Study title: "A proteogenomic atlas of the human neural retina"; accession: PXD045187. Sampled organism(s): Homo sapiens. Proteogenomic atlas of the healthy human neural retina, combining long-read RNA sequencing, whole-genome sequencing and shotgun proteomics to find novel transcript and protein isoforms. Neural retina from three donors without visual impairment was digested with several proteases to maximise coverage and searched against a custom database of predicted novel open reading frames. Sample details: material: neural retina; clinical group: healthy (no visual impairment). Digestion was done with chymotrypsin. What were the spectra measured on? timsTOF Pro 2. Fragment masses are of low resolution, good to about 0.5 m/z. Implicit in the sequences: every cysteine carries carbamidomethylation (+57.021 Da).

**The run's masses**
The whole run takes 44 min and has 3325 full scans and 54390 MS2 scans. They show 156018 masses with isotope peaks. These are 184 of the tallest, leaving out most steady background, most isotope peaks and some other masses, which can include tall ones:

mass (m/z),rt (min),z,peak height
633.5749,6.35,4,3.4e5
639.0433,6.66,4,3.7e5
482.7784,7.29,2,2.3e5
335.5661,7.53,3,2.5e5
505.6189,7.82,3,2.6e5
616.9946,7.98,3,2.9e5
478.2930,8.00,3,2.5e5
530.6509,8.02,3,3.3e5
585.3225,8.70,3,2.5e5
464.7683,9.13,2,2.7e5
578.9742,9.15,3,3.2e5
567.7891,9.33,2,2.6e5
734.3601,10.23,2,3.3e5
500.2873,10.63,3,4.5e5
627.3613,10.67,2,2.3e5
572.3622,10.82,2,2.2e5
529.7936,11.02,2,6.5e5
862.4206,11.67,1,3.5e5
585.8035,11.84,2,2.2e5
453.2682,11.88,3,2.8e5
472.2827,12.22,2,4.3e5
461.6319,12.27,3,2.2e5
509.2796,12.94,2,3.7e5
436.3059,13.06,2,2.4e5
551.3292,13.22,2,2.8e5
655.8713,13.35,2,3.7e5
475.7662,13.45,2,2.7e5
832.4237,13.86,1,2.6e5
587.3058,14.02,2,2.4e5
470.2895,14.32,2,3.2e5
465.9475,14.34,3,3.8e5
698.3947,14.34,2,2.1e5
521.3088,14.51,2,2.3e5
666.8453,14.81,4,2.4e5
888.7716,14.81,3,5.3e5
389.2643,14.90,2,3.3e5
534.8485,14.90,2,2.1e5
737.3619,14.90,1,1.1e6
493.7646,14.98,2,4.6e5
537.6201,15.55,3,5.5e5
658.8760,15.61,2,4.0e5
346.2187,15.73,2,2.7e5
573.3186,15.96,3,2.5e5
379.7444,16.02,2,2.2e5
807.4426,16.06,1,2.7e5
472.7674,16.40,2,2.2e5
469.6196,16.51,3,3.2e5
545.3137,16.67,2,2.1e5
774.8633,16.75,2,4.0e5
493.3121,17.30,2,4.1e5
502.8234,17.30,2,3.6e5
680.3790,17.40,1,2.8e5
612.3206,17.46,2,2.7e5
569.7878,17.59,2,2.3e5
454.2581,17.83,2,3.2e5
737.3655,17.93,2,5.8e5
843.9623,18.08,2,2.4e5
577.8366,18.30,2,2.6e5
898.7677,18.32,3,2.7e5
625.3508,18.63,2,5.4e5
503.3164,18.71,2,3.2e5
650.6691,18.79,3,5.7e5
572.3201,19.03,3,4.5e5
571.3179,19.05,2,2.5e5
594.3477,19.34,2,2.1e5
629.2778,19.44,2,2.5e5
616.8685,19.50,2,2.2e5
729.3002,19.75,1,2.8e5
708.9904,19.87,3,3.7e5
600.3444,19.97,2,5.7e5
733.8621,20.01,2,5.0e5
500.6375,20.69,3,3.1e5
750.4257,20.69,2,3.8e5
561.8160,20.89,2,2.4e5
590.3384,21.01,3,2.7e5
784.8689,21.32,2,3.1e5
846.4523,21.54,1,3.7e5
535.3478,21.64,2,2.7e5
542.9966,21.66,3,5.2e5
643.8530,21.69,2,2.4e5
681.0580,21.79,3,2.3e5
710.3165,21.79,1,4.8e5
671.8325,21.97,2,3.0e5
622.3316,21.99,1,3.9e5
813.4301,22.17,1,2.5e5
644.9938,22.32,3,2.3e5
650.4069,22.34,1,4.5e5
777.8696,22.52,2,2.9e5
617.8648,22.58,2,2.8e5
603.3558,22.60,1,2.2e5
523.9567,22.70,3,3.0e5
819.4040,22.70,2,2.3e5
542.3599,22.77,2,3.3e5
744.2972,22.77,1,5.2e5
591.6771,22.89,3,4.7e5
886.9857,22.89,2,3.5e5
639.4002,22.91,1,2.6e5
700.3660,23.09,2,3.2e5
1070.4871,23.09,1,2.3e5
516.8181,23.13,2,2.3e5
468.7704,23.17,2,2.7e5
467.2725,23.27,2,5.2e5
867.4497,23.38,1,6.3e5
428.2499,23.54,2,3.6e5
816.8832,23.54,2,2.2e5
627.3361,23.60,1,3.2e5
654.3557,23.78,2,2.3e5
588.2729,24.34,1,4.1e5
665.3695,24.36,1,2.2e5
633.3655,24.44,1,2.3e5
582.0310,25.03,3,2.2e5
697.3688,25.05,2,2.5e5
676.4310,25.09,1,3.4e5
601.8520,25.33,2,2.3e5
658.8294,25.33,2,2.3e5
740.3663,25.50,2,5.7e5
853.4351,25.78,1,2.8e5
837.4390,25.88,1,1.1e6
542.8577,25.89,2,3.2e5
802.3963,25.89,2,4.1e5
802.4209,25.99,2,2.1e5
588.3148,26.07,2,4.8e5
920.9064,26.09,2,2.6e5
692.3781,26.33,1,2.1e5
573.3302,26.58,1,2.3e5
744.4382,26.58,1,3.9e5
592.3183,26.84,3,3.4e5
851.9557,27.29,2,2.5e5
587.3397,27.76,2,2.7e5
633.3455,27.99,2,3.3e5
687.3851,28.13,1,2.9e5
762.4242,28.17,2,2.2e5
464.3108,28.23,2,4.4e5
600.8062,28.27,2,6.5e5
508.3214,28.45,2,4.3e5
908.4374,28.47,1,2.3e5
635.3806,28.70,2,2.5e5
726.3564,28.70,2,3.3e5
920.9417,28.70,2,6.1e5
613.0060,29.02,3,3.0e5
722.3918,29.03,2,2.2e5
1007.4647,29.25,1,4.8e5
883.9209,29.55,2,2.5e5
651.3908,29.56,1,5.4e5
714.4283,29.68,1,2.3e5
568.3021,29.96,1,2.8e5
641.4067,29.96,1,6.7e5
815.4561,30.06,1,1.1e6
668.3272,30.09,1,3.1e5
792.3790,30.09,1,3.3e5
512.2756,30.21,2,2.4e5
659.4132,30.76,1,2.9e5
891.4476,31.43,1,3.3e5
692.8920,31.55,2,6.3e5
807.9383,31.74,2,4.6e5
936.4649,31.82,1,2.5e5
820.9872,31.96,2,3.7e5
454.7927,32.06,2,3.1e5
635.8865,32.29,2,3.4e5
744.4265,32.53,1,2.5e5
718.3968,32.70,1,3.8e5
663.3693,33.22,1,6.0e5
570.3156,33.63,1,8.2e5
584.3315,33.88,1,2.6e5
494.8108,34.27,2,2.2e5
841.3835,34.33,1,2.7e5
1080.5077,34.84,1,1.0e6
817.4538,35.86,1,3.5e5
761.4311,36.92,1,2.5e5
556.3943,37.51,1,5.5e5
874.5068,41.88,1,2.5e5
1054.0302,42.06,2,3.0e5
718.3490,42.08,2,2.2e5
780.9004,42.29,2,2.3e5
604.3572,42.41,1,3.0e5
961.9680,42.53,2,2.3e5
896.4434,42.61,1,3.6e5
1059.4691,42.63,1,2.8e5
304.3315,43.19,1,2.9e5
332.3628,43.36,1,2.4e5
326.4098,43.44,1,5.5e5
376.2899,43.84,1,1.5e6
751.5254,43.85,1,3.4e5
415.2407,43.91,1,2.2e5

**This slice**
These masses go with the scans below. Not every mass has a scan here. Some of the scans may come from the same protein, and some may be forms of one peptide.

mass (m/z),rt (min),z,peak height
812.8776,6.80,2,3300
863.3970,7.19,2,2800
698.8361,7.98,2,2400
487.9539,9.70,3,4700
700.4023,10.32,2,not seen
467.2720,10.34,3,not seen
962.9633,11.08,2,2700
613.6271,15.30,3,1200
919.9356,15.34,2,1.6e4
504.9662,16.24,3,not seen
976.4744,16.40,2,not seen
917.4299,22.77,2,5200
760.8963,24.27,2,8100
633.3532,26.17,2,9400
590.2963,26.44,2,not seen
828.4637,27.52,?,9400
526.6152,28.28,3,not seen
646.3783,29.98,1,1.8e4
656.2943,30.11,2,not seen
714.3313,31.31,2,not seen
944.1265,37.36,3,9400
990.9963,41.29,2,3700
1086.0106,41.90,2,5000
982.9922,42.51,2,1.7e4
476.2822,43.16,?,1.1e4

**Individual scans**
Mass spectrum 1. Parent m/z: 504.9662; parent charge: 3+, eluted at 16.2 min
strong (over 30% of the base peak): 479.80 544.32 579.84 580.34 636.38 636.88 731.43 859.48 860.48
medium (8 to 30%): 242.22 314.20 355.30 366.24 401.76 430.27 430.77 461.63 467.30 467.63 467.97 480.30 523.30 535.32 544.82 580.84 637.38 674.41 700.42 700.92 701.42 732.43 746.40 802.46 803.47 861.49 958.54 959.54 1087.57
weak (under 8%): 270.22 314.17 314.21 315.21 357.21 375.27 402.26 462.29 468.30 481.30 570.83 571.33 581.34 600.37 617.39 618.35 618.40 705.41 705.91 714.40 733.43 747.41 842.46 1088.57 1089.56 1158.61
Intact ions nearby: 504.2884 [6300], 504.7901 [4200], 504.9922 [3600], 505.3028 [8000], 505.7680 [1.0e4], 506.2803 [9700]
What each peak is:
375.27 → y3
617.39 → y5
674.41 → y6
731.43 → y7
366.24 → y7²⁺
802.46 → y8
401.76 → y8²⁺
859.48 → y9
430.27 → y9²⁺
958.54 → y10
479.80 → y10²⁺
1087.57 → y11
544.32 → y11²⁺
1158.61 → y12
579.84 → y12²⁺
636.38 → y13²⁺
700.42 → y14²⁺
467.63 → y14³⁺
242.22 → b2
355.30 → b3
270.22 → y2-H2O
600.37 → y5-NH3
714.40 → y7-NH3
842.46 → y9-NH3
535.32 → y11-H2O²⁺
570.83 → y12-H2O²⁺
732.43 → y7 iso1
803.47 → y8 iso1
860.48 → y9 iso1
959.54 → y10 iso1
1088.57 → y11 iso1
Ranking:
1) LKIAEVGAGGNKSRL, probability 0.99
From: Transcriptional activator protein Pur-alpha (PURA, Q00577)

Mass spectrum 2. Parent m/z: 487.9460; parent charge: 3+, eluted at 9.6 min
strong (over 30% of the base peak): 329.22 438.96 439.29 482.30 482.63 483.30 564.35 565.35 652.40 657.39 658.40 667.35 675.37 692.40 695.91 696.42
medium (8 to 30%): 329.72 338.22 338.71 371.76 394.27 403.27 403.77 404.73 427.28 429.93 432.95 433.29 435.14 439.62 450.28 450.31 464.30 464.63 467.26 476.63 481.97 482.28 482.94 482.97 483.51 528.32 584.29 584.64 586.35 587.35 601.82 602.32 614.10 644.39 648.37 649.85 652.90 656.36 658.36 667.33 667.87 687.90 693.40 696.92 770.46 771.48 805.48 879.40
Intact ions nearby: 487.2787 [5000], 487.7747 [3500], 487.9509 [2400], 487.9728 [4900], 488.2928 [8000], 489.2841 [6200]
What each peak is:
450.31 → y3
564.35 → y4
692.40 → y5
805.48 → y6
403.27 → y6²⁺
652.40 → y10²⁺
695.91 → y11²⁺
657.39 → b6
329.22 → b6²⁺
770.46 → b7
482.30 → prec-H2O³⁺
565.35 → y4 iso1
658.36 → b6 iso1
693.40 → y5 iso1
771.48 → b7 iso1
Ranking:
1) ASKRVDIQNKRF, probability 0.99
From: Transcriptional activator protein Pur-alpha (PURA, Q00577)

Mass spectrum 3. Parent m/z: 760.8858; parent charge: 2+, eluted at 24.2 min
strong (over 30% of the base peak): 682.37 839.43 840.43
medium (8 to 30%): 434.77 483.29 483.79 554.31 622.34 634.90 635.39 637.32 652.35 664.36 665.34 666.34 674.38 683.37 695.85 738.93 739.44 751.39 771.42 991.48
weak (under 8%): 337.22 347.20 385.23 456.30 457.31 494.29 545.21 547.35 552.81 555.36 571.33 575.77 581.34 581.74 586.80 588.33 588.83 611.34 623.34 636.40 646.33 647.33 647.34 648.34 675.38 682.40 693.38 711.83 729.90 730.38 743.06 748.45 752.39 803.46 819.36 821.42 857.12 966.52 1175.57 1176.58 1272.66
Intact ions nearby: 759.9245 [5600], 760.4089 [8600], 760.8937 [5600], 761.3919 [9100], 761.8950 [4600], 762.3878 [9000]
What each peak is:
839.43 → y8
554.31 → b6
682.37 → b7
991.48 → b10
1175.57 → b12
821.42 → y8-H2O
664.36 → b7-H2O
840.43 → y8 iso1
Ranking:
1) AQLGPSQPPDLAQAQ, probability 0.90
From: Transcriptional activator protein Pur-alpha (PURA, Q00577)

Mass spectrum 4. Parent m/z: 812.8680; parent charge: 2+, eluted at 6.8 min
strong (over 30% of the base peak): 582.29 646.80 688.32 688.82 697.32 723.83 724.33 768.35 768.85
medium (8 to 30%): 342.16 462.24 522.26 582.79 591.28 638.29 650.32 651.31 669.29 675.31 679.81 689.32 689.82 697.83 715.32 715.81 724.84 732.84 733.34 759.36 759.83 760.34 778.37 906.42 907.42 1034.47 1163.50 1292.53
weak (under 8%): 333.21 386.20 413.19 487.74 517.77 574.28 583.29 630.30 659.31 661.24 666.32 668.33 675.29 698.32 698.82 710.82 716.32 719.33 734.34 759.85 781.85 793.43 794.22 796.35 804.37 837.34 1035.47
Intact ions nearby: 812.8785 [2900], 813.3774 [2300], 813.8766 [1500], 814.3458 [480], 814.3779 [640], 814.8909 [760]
What each peak is:
333.21 → y4
462.24 → y5
591.28 → y6
719.33 → y7
522.26 → b4
650.32 → b5
778.37 → b6
906.42 → b7
1034.47 → b8
517.77 → b8²⁺
1163.50 → b9
582.29 → b9²⁺
1292.53 → b10
646.80 → b10²⁺
697.32 → b11²⁺
732.84 → b12²⁺
768.35 → b13²⁺
574.28 → y6-NH3
1035.47 → b8 iso1
Ranking:
1) HQQQQQQQEETAAA, probability 0.99
From: Transcriptional activator protein Pur-alpha (PURA, Q00577)

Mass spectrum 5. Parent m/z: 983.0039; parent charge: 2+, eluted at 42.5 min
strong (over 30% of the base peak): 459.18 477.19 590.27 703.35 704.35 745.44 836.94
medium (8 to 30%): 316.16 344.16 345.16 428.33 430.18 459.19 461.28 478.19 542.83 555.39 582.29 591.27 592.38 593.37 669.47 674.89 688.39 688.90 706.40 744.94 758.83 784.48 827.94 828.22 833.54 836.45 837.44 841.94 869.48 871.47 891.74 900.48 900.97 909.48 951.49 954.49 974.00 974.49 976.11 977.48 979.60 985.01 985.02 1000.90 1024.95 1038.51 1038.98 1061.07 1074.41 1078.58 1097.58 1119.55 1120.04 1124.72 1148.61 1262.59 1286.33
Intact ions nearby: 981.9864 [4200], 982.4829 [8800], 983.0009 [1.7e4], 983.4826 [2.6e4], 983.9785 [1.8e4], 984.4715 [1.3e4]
What each peak is:
592.38 → y6
833.54 → y8
1148.61 → y11
1262.59 → y12
688.39 → y13²⁺
744.94 → y14²⁺
477.19 → b4
590.27 → b5
703.35 → b6
344.16 → b3-H2O
459.18 → b4-H2O
871.47 → b8-NH3
974.00 → prec-H2O²⁺
478.19 → b4 iso1
591.27 → b5 iso1
Ranking:
1) (ac)-SMTDLLNAEDIKKAVGAF, probability 0.90
From: Parvalbumin alpha (PVALB, P20472)

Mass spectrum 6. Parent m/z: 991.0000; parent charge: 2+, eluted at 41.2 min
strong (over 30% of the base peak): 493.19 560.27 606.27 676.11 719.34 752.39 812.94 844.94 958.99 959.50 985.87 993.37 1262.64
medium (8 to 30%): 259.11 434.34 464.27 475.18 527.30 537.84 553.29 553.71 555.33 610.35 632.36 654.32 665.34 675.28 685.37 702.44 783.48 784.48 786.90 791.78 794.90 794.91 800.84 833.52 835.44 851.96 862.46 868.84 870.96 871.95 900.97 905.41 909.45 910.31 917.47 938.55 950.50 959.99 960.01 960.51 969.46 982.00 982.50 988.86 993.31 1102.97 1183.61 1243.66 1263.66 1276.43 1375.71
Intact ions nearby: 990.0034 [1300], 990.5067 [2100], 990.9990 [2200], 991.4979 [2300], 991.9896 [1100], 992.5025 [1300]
Against scan 5, this peptide measures about 15.99 Da heavier. Recurring here: that scan's y8 and y12. Shifted by that mass: that scan's b4 to 493.19, b5 to 606.27, b6 to 719.34.
What each peak is:
464.27 → y5
833.52 → y8
1262.64 → y12
1375.71 → y13
493.19 → b4
606.27 → b5
719.34 → b6
702.44 → y7-H2O
259.11 → b2-H2O
475.18 → b4-H2O
1243.66 → b11-H2O
982.00 → prec-H2O²⁺
1263.66 → y12 iso1
Ranking:
1) (ac)-SM(ox)TDLLNAEDIKKAVGAF, probability 0.90
From: Parvalbumin alpha (PVALB, P20472)

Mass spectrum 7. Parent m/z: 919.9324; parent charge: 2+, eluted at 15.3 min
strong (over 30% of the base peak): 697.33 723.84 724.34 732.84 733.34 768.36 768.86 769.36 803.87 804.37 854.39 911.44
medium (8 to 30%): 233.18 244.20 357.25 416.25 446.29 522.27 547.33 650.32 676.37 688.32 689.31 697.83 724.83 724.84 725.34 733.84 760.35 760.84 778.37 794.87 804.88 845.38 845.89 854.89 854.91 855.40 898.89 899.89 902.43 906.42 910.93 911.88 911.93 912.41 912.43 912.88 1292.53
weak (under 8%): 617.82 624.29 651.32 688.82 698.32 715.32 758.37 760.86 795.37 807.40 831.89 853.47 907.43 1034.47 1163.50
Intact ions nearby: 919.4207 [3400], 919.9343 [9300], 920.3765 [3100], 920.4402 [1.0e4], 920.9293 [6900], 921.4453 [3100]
Relative to scan 4, this peptide measures about 214.13 Da heavier. Recurring here: scan 4's b6, b7, b8, b9, b10, b11²⁺, b12²⁺ and b13²⁺. Shifted by that mass: that scan's y4 to 547.33 (y6 here), y5 to 676.37 (y7 here).
What each peak is:
233.18 → y2
446.29 → y5
547.33 → y6
676.37 → y7
522.27 → b4
650.32 → b5
778.37 → b6
906.42 → b7
1034.47 → b8
1163.50 → b9
1292.53 → b10
697.33 → b11²⁺
732.84 → b12²⁺
768.36 → b13²⁺
803.87 → b14²⁺
854.39 → b15²⁺
357.25 → y4-H2O
760.35 → b6-H2O
910.93 → prec-H2O²⁺
651.32 → b5 iso1
907.43 → b7 iso1
Ranking:
1) HQQQQQQQEETAAATL, probability 0.99
From: Transcriptional activator protein Pur-alpha (PURA, Q00577)

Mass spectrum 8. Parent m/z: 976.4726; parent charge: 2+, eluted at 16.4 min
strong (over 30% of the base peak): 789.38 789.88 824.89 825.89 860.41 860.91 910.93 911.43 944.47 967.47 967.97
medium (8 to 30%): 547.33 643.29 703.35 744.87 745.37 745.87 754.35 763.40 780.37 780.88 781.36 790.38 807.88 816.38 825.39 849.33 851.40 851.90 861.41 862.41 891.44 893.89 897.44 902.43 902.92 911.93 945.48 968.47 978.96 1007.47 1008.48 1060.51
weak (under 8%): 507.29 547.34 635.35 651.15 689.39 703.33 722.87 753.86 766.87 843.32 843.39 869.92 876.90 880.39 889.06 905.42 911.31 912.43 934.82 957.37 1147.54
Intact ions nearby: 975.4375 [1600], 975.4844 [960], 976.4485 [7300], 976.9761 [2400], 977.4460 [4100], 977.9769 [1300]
Against scan 7, the neutral mass is about 113.08 Da heavier. Shared peaks include scan 7's y6. Shifted by that mass, divided by the ion's charge: scan 7's b4 to 635.35 (b5 here), b5 to 763.40 (b6 here), b6 to 891.44 (b7 here), b8 to 1147.54 (b9 here), b12²⁺ to 789.38 (b13²⁺ here).
What each peak is:
547.33 → y6
507.29 → b4
635.35 → b5
763.40 → b6
891.44 → b7
1147.54 → b9
789.38 → b13²⁺
824.89 → b14²⁺
860.41 → b15²⁺
745.37 → b6-H2O
910.93 → b16²⁺ or y16-H2O²⁺
967.47 → prec-H2O²⁺
Ranking:
1) LHQQQQQQQEETAAATL, probability 0.99
From: Transcriptional activator protein Pur-alpha (PURA, Q00577)

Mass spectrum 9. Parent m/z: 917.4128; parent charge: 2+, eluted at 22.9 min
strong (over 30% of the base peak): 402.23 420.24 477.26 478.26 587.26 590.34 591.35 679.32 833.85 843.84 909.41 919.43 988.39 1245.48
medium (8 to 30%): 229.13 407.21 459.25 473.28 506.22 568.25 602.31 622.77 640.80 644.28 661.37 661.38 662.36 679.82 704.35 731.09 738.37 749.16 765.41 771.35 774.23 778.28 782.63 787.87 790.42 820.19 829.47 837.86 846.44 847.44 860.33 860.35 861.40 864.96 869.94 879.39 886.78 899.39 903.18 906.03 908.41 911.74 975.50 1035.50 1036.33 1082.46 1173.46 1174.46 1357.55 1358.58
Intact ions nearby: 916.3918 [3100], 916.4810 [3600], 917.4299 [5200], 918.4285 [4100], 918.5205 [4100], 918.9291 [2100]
What each peak is:
420.24 → y5
477.26 → y6
590.34 → y7
661.37 → y8
846.44 → y11
229.13 → b2
587.26 → b5
644.28 → b6
860.33 → b8
988.39 → b9
1173.46 → b12
622.77 → b13²⁺
1357.55 → b14
679.32 → b14²⁺
402.23 → y5-H2O
459.25 → y6-H2O
908.41 → prec-H2O²⁺
591.35 → y7 iso1
1174.46 → b12 iso1
1358.58 → b14 iso1
Ranking:
1) (ac)-ADRDSGSEQGGAALGSGGSL, probability 0.99
From: Transcriptional activator protein Pur-alpha (PURA, Q00577)

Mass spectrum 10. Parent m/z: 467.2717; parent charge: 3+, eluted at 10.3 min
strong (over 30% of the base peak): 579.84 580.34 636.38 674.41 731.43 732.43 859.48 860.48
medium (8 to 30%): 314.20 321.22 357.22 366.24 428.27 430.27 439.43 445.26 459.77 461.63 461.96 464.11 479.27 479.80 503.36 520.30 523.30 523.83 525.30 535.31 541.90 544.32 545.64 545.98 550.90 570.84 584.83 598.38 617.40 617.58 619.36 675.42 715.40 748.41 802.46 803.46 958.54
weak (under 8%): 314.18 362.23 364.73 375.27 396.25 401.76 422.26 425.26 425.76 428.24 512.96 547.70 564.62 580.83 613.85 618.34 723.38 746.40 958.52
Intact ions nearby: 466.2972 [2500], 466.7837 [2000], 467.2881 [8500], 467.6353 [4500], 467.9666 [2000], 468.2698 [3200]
Compared with scan 1, the neutral mass is about 113.08 Da lighter. Shared peaks include that scan's y8²⁺, y9, y9²⁺, y10, y10²⁺, y11²⁺, y12²⁺ and y13²⁺.
What each peak is:
375.27 → y3
503.36 → y4
617.40 → y5
674.41 → y6
731.43 → y7
366.24 → y7²⁺
802.46 → y8
401.76 → y8²⁺
859.48 → y9
430.27 → y9²⁺
958.54 → y10
479.80 → y10²⁺
544.32 → y11²⁺
579.84 → y12²⁺
636.38 → y13²⁺
598.38 → b6
425.26 → b4-NH3
523.30 → b5-H2O
461.63 → prec-H2O³⁺
675.42 → y6 iso1
732.43 → y7 iso1
860.48 → y9 iso1
Ranking:
1) KIAEVGAGGNKSRL, probability 0.99
From: Transcriptional activator protein Pur-alpha (PURA, Q00577)

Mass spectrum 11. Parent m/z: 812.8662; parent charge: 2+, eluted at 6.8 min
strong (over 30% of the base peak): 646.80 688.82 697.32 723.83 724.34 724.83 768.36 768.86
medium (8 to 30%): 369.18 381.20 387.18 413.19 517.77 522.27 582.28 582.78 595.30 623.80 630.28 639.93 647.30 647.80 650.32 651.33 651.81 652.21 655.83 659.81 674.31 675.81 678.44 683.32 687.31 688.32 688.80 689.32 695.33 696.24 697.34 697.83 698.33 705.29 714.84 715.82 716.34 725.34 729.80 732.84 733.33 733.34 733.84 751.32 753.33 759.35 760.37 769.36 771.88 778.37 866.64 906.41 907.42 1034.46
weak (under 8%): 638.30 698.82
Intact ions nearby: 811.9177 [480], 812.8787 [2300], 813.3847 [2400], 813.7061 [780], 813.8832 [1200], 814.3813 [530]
The same precursor as scan 4 and at about the same time. Recurring here: scan 4's b4, b5, b6, b7, b8, b10²⁺, b11²⁺ and b13²⁺.
What each peak is:
522.27 → b4
650.32 → b5
778.37 → b6
906.41 → b7
1034.46 → b8
646.80 → b10²⁺
697.32 → b11²⁺
768.36 → b13²⁺
651.33 → b5 iso1
Ranking:
1) HQQQQQQQEETAAA, probability 0.99
From: Transcriptional activator protein Pur-alpha (PURA, Q00577)

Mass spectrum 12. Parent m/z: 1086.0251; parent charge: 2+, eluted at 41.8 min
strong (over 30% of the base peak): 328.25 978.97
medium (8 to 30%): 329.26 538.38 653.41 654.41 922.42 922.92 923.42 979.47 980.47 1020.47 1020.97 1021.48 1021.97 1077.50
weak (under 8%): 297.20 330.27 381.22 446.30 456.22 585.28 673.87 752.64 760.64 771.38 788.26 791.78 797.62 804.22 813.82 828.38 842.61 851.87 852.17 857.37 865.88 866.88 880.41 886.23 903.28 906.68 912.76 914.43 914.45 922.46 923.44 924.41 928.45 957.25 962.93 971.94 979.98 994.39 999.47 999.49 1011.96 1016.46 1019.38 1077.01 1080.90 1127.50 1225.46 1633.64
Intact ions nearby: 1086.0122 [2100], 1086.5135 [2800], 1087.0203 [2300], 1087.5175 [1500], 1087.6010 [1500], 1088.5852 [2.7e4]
What each peak is:
328.25 → y3
538.38 → y5
653.41 → y6
978.97 → y18²⁺
585.28 → b6
828.38 → b8
1127.50 → b11
1633.64 → b15
922.42 → b17²⁺
1020.47 → b19²⁺
1225.46 → b12-NH3
1077.01 → prec-H2O²⁺
Ranking:
1) DVPEGSDKVAEDEFDPIPVL, probability 0.90
From: AP2-associated protein kinase 1 (AAK1, Q2M2I8)

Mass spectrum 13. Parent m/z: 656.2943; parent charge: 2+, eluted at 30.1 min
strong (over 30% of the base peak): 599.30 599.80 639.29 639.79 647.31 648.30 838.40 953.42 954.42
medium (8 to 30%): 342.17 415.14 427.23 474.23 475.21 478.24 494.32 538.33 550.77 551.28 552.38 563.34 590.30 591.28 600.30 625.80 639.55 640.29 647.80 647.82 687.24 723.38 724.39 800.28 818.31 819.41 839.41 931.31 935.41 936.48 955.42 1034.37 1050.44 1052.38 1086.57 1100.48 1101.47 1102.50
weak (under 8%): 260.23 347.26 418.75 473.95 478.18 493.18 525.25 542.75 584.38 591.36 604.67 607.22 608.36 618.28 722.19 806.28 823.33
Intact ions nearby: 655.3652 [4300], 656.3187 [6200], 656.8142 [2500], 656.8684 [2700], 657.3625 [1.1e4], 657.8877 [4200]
What each peak is:
260.23 → y2
347.26 → y3
494.32 → y4
608.36 → y5
723.38 → y6
838.40 → y7
953.42 → y8
1100.48 → y9
550.77 → y9²⁺
599.30 → y10²⁺
474.23 → b4
818.31 → b7
1052.38 → b9
935.41 → y8-H2O
936.48 → y8-NH3
342.17 → b3-NH3
687.24 → b6-NH3
800.28 → b7-H2O
1034.37 → b9-H2O
590.30 → y5-H2O or y10-H2O²⁺
647.31 → prec-H2O²⁺
839.41 → y7 iso1
1101.47 → y9 iso1
Ranking:
1) NPFDDDNFSKL, probability 0.99
From: AP2-associated protein kinase 1 (AAK1, Q2M2I8)

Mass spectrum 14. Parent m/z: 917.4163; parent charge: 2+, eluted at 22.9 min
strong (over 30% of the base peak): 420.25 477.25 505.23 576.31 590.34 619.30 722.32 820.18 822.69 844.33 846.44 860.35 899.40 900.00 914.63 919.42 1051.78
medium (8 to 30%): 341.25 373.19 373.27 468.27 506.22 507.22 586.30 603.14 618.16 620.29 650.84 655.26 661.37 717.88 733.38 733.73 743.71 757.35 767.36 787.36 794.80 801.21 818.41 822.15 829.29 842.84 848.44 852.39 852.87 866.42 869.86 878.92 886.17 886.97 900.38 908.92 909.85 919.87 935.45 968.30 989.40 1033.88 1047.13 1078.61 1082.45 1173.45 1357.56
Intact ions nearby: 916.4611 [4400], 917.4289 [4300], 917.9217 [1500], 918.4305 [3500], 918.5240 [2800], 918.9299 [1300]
Same precursor as scan 9 and at about the same time. Shared peaks include that scan's b8, b12, b14, y5, y6, y7, y8 and y11.
What each peak is:
420.25 → y5
477.25 → y6
590.34 → y7
661.37 → y8
846.44 → y11
860.35 → b8
1173.45 → b12
1357.56 → b14
Ranking:
1) (ac)-ADRDSGSEQGGAALGSGGSL, probability 0.90
From: Transcriptional activator protein Pur-alpha (PURA, Q00577)

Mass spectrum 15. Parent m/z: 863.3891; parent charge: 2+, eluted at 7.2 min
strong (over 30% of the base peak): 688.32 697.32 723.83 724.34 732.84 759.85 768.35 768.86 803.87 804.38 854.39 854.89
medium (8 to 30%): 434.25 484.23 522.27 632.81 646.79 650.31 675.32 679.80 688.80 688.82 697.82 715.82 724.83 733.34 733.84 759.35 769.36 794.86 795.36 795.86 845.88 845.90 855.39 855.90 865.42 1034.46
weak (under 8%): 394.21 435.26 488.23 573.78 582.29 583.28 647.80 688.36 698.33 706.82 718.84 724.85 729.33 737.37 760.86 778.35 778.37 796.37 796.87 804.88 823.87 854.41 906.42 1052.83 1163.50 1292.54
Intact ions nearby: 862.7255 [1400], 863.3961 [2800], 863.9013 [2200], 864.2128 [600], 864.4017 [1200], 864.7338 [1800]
Relative to scan 4, the neutral mass is about 101.04 Da heavier. Shared peaks include scan 4's b7, b8, b9, b10, b10²⁺, b11²⁺, b12²⁺ and b13²⁺. Shifted by that mass: scan 4's y4 to 434.25 (y5 here).
What each peak is:
434.25 → y5
394.21 → b3
522.27 → b4
650.31 → b5
778.37 → b6
906.42 → b7
1034.46 → b8
1163.50 → b9
1292.54 → b10
646.79 → b10²⁺
697.32 → b11²⁺
732.84 → b12²⁺
768.35 → b13²⁺
803.87 → b14²⁺
854.39 → prec-H2O²⁺
Ranking:
1) HQQQQQQQEETAAAT, probability 0.99
From: Transcriptional activator protein Pur-alpha (PURA, Q00577)

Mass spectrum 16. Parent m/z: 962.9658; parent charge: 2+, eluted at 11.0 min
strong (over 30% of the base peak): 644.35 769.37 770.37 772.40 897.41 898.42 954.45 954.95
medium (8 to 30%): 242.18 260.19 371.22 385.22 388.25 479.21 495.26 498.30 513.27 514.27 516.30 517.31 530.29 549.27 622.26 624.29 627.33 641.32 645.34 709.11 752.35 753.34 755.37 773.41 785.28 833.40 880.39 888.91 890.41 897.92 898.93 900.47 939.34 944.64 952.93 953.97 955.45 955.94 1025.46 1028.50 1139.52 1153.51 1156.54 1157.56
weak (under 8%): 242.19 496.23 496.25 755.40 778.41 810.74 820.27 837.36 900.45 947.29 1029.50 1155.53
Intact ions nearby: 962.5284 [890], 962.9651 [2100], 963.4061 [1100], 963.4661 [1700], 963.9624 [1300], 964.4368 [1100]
What each peak is:
260.19 → y2
388.25 → y3
516.30 → y4
644.35 → y5
772.40 → y6
900.47 → y7
1028.50 → y8
1156.54 → y9
385.22 → b3
513.27 → b4
641.32 → b5
769.37 → b6
897.41 → b7
1025.46 → b8
1153.51 → b9
242.18 → y2-H2O
371.22 → y3-NH3
498.30 → y4-H2O
627.33 → y5-NH3
755.37 → y6-NH3
1139.52 → y9-NH3
495.26 → b4-H2O
624.29 → b5-NH3
752.35 → b6-NH3
880.39 → b7-NH3
954.45 → prec-H2O²⁺
954.95 → prec-NH3²⁺
514.27 → b4 iso1
645.34 → y5 iso1
773.41 → y6 iso1
1029.50 → y8 iso1
Ranking:
1) QQQQQQQQQQQQQLQ, probability 0.45
2) QQQQQQQQQQQQQQL, probability 0.45
More than one peptide fits the precursor and some of the fragments.

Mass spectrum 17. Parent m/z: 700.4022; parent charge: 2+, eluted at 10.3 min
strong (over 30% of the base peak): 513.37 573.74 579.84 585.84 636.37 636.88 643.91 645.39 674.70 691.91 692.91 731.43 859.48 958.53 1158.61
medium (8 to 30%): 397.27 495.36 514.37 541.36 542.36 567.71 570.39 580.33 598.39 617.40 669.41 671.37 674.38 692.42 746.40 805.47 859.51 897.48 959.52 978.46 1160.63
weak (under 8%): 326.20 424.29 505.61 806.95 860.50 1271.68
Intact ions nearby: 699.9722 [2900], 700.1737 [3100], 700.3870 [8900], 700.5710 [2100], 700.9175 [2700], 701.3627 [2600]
Same neutral mass as scan 10, in a different charge state and at about the same time. The peaks in common include scan 10's b6, y5, y6, y7, y9, y10, y12²⁺ and y13²⁺.
What each peak is:
617.40 → y5
674.38 → y6
731.43 → y7
859.48 → y9
958.53 → y10
1158.61 → y12
579.84 → y12²⁺
1271.68 → y13
636.37 → y13²⁺
541.36 → b5
598.39 → b6
669.41 → b7
897.48 → b10
424.29 → b4-H2O
580.33 → b6-H2O
326.20 → b7-H2O²⁺
570.39 → a6
513.37 → a5 or b11²⁺
959.52 → y10 iso1
Ranking:
1) KIAEVGAGGNKSRL, probability 0.99
From: Transcriptional activator protein Pur-alpha (PURA, Q00577)

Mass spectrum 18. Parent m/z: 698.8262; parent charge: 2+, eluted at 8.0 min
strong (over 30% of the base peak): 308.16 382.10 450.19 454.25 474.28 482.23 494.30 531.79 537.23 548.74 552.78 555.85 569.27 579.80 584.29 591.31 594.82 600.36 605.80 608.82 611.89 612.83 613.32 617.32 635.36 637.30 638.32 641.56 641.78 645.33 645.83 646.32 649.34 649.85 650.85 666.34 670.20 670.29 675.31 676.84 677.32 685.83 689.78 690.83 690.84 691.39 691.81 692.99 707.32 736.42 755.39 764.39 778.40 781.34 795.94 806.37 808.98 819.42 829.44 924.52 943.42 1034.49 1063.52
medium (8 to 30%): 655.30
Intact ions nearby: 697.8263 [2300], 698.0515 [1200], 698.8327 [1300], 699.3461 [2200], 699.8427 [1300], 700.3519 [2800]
What each peak is:
454.25 → y4
591.31 → y5
819.42 → y7
474.28 → y8²⁺
612.83 → y10²⁺
450.19 → b4
707.32 → b6
806.37 → b7
943.42 → b8
308.16 → a3
689.78 → prec-H2O²⁺
Ranking:
1) GDYNKEVHKSGY, probability 0.99
From: Ezrin (EZR, P15311)

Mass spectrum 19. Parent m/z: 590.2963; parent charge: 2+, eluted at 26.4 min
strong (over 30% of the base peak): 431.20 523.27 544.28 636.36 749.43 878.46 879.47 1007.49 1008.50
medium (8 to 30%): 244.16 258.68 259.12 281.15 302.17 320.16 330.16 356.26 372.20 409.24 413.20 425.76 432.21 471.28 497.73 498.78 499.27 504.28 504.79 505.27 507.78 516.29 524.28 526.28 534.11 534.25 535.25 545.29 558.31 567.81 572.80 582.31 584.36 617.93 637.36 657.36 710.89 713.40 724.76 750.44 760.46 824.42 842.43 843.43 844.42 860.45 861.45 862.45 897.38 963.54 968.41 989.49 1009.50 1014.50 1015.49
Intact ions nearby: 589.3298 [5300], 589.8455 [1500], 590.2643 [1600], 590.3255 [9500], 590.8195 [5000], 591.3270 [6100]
What each peak is:
281.15 → y2
409.24 → y3
523.27 → y4
636.36 → y5
749.43 → y6
878.46 → y7
1007.49 → y8
504.28 → y8²⁺
302.17 → b3
431.20 → b4
544.28 → b5
657.36 → b6
1014.50 → b9
505.27 → y4-H2O
860.45 → y7-H2O
989.49 → y8-H2O
413.20 → b4-H2O
526.28 → b5-H2O
432.21 → b4 iso1
524.28 → y4 iso1
545.29 → b5 iso1
637.36 → y5 iso1
750.44 → y6 iso1
1008.50 → y8 iso1
1015.49 → b9 iso1
Ranking:
1) TAEELLNKDF, probability 0.99
From: AP2-associated protein kinase 1 (AAK1, Q2M2I8)

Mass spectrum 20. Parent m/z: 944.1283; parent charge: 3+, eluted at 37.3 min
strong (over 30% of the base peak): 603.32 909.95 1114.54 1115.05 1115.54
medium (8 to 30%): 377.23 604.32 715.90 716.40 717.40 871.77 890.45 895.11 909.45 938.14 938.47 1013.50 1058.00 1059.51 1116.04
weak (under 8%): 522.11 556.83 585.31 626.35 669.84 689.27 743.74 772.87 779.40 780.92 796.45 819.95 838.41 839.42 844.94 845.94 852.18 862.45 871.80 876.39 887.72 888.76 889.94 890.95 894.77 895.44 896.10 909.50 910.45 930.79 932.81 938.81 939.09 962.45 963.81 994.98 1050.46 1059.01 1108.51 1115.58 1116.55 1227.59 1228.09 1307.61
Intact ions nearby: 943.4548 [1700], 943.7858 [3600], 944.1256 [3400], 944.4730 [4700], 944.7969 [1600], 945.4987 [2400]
What each peak is:
377.23 → y4
603.32 → y6
716.40 → y7
1013.50 → y10
715.90 → b13²⁺
844.94 → b15²⁺
909.45 → b16²⁺
1058.00 → b19²⁺
1115.05 → b20²⁺
1227.59 → b22²⁺
871.77 → b24³⁺
585.31 → y6-H2O
938.47 → prec-H2O³⁺
604.32 → y6 iso1
717.40 → y7 iso1
Ranking:
1) RDALAKLIDDYGVEEEPAELPEGTSL, probability 0.60
From: Transcriptional activator protein Pur-alpha (PURA, Q00577), if the peptide is right

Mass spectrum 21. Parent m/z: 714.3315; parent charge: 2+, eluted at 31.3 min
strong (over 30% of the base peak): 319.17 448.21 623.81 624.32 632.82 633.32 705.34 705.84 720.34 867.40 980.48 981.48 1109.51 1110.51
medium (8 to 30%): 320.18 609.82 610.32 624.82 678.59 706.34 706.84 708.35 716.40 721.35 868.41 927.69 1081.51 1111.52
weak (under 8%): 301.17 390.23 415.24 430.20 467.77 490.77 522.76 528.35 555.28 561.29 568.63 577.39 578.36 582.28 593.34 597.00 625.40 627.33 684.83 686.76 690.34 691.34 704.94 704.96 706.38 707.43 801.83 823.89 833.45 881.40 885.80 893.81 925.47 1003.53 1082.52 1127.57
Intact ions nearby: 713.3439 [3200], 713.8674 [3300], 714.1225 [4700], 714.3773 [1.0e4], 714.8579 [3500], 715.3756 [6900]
What each peak is:
319.17 → y2
448.21 → y3
561.29 → y4
708.35 → y5
720.34 → b6
867.40 → b7
980.48 → b8
1109.51 → b9
623.81 → b10²⁺
301.17 → y2-H2O
430.20 → y3-H2O
690.34 → y5-H2O
1081.51 → a9
705.34 → prec-H2O²⁺
721.35 → b6 iso1
868.41 → b7 iso1
1110.51 → b9 iso1
Ranking:
1) RDYLGDFIEHY, probability 0.99
From: Transcriptional activator protein Pur-alpha (PURA, Q00577)

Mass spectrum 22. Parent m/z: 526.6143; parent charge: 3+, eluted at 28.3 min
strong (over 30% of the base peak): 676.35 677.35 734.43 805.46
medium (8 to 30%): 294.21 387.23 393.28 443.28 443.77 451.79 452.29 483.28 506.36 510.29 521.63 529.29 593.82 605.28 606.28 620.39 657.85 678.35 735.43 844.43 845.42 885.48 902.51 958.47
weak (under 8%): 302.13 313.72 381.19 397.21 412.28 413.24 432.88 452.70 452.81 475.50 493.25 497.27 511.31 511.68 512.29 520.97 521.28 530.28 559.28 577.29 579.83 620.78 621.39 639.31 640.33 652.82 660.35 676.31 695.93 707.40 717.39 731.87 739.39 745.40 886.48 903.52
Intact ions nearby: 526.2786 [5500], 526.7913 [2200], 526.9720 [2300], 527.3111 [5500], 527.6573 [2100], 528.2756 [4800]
What each peak is:
294.21 → y2
393.28 → y3
506.36 → y4
620.39 → y5
734.43 → y6
805.46 → y7
902.51 → y8
451.79 → y8²⁺
529.29 → b5
676.35 → b6
387.23 → b7²⁺
844.43 → b8
958.47 → b9
717.39 → y6-NH3
885.48 → y8-NH3
397.21 → b4-NH3
677.35 → b6 iso1
735.43 → y6 iso1
845.42 → b8 iso1
886.48 → y8-NH3 iso1
903.52 → y8 iso1
Ranking:
1) VKGEDFPANNIVKF, probability 0.99
From: Translocon-associated protein subunit alpha (SSR1, P43307)

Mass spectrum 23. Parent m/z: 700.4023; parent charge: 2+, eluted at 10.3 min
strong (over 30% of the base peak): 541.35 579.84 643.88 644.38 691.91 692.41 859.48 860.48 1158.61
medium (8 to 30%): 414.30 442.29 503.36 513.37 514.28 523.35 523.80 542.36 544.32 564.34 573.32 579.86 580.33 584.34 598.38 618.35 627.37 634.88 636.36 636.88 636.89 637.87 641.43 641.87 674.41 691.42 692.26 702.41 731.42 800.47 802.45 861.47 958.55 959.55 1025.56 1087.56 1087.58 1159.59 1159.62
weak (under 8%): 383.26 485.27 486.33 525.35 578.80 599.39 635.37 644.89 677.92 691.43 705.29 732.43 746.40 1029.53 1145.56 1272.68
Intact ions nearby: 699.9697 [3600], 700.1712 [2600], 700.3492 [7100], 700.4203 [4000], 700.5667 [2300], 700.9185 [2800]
The same precursor as scan 17 and at about the same time. Recurring here: scan 17's b6, y6, y7, y9, y10, y12, y12²⁺ and y13²⁺.
What each peak is:
503.36 → y4
674.41 → y6
731.42 → y7
802.45 → y8
859.48 → y9
958.55 → y10
1087.56 → y11
544.32 → y11²⁺
1158.61 → y12
579.84 → y12²⁺
636.36 → y13²⁺
442.29 → b4
541.35 → b5
598.38 → b6
1025.56 → b11
634.88 → b13²⁺
485.27 → y4-H2O
523.35 → b5-H2O
580.33 → b6-H2O
414.30 → a4
513.37 → a5
641.43 → a7
691.42 → prec-H2O²⁺
542.36 → b5 iso1
732.43 → y7 iso1
860.48 → y9 iso1
959.55 → y10 iso1
1159.59 → y12 iso1
Ranking:
1) KIAEVGAGGNKSRL, probability 0.99
From: Transcriptional activator protein Pur-alpha (PURA, Q00577)

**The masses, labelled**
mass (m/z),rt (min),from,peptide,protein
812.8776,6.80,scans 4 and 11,HQQQQQQQEETAAA,PURA
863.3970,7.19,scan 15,HQQQQQQQEETAAAT,PURA
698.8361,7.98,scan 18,GDYNKEVHKSGY,EZR
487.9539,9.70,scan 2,ASKRVDIQNKRF,PURA
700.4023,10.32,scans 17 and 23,KIAEVGAGGNKSRL,PURA
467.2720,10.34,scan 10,KIAEVGAGGNKSRL,PURA
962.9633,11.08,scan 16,QQQQQQQQQQQQQLQ (only a guess),-
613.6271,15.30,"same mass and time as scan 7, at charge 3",HQQQQQQQEETAAATL,PURA
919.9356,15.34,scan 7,HQQQQQQQEETAAATL,PURA
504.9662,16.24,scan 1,LKIAEVGAGGNKSRL,PURA
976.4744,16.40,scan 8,LHQQQQQQQEETAAATL,PURA
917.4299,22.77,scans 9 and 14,(ac)-ADRDSGSEQGGAALGSGGSL,PURA
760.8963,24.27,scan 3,AQLGPSQPPDLAQAQ,PURA
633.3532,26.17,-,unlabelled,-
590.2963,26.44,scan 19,TAEELLNKDF,AAK1
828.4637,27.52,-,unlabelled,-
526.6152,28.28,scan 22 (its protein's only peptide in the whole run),VKGEDFPANNIVKF,SSR1 (rests on one peptide)
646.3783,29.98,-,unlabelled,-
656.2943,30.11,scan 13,NPFDDDNFSKL,AAK1
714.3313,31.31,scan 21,RDYLGDFIEHY,PURA
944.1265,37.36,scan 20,RDALAKLIDDYGVEEEPAELPEGTSL (uncertain),"PURA, if the peptide is right"
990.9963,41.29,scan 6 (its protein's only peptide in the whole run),(ac)-SM(ox)TDLLNAEDIKKAVGAF,PVALB (rests on one peptide)
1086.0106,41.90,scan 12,DVPEGSDKVAEDEFDPIPVL,AAK1
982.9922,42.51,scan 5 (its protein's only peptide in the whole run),(ac)-SMTDLLNAEDIKKAVGAF,PVALB (rests on one peptide)
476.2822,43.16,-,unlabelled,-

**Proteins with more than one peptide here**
- Scans 1, 2, 3, 4, 7, 8, 9, 10, 11, 14, 15, 17, 21 and 23: 10 peptides of Transcriptional activator protein Pur-alpha (PURA, Q00577). These scans cover residues 2-21, 62-73, 86-100, 111-136 and 295-311 of its 322 residues. Scan 20 may belong here too.
- Scans 12, 13 and 19: 3 peptides of AP2-associated protein kinase 1 (AAK1, Q2M2I8). These scans cover residues 696-716 and 905-924 of its 961 residues.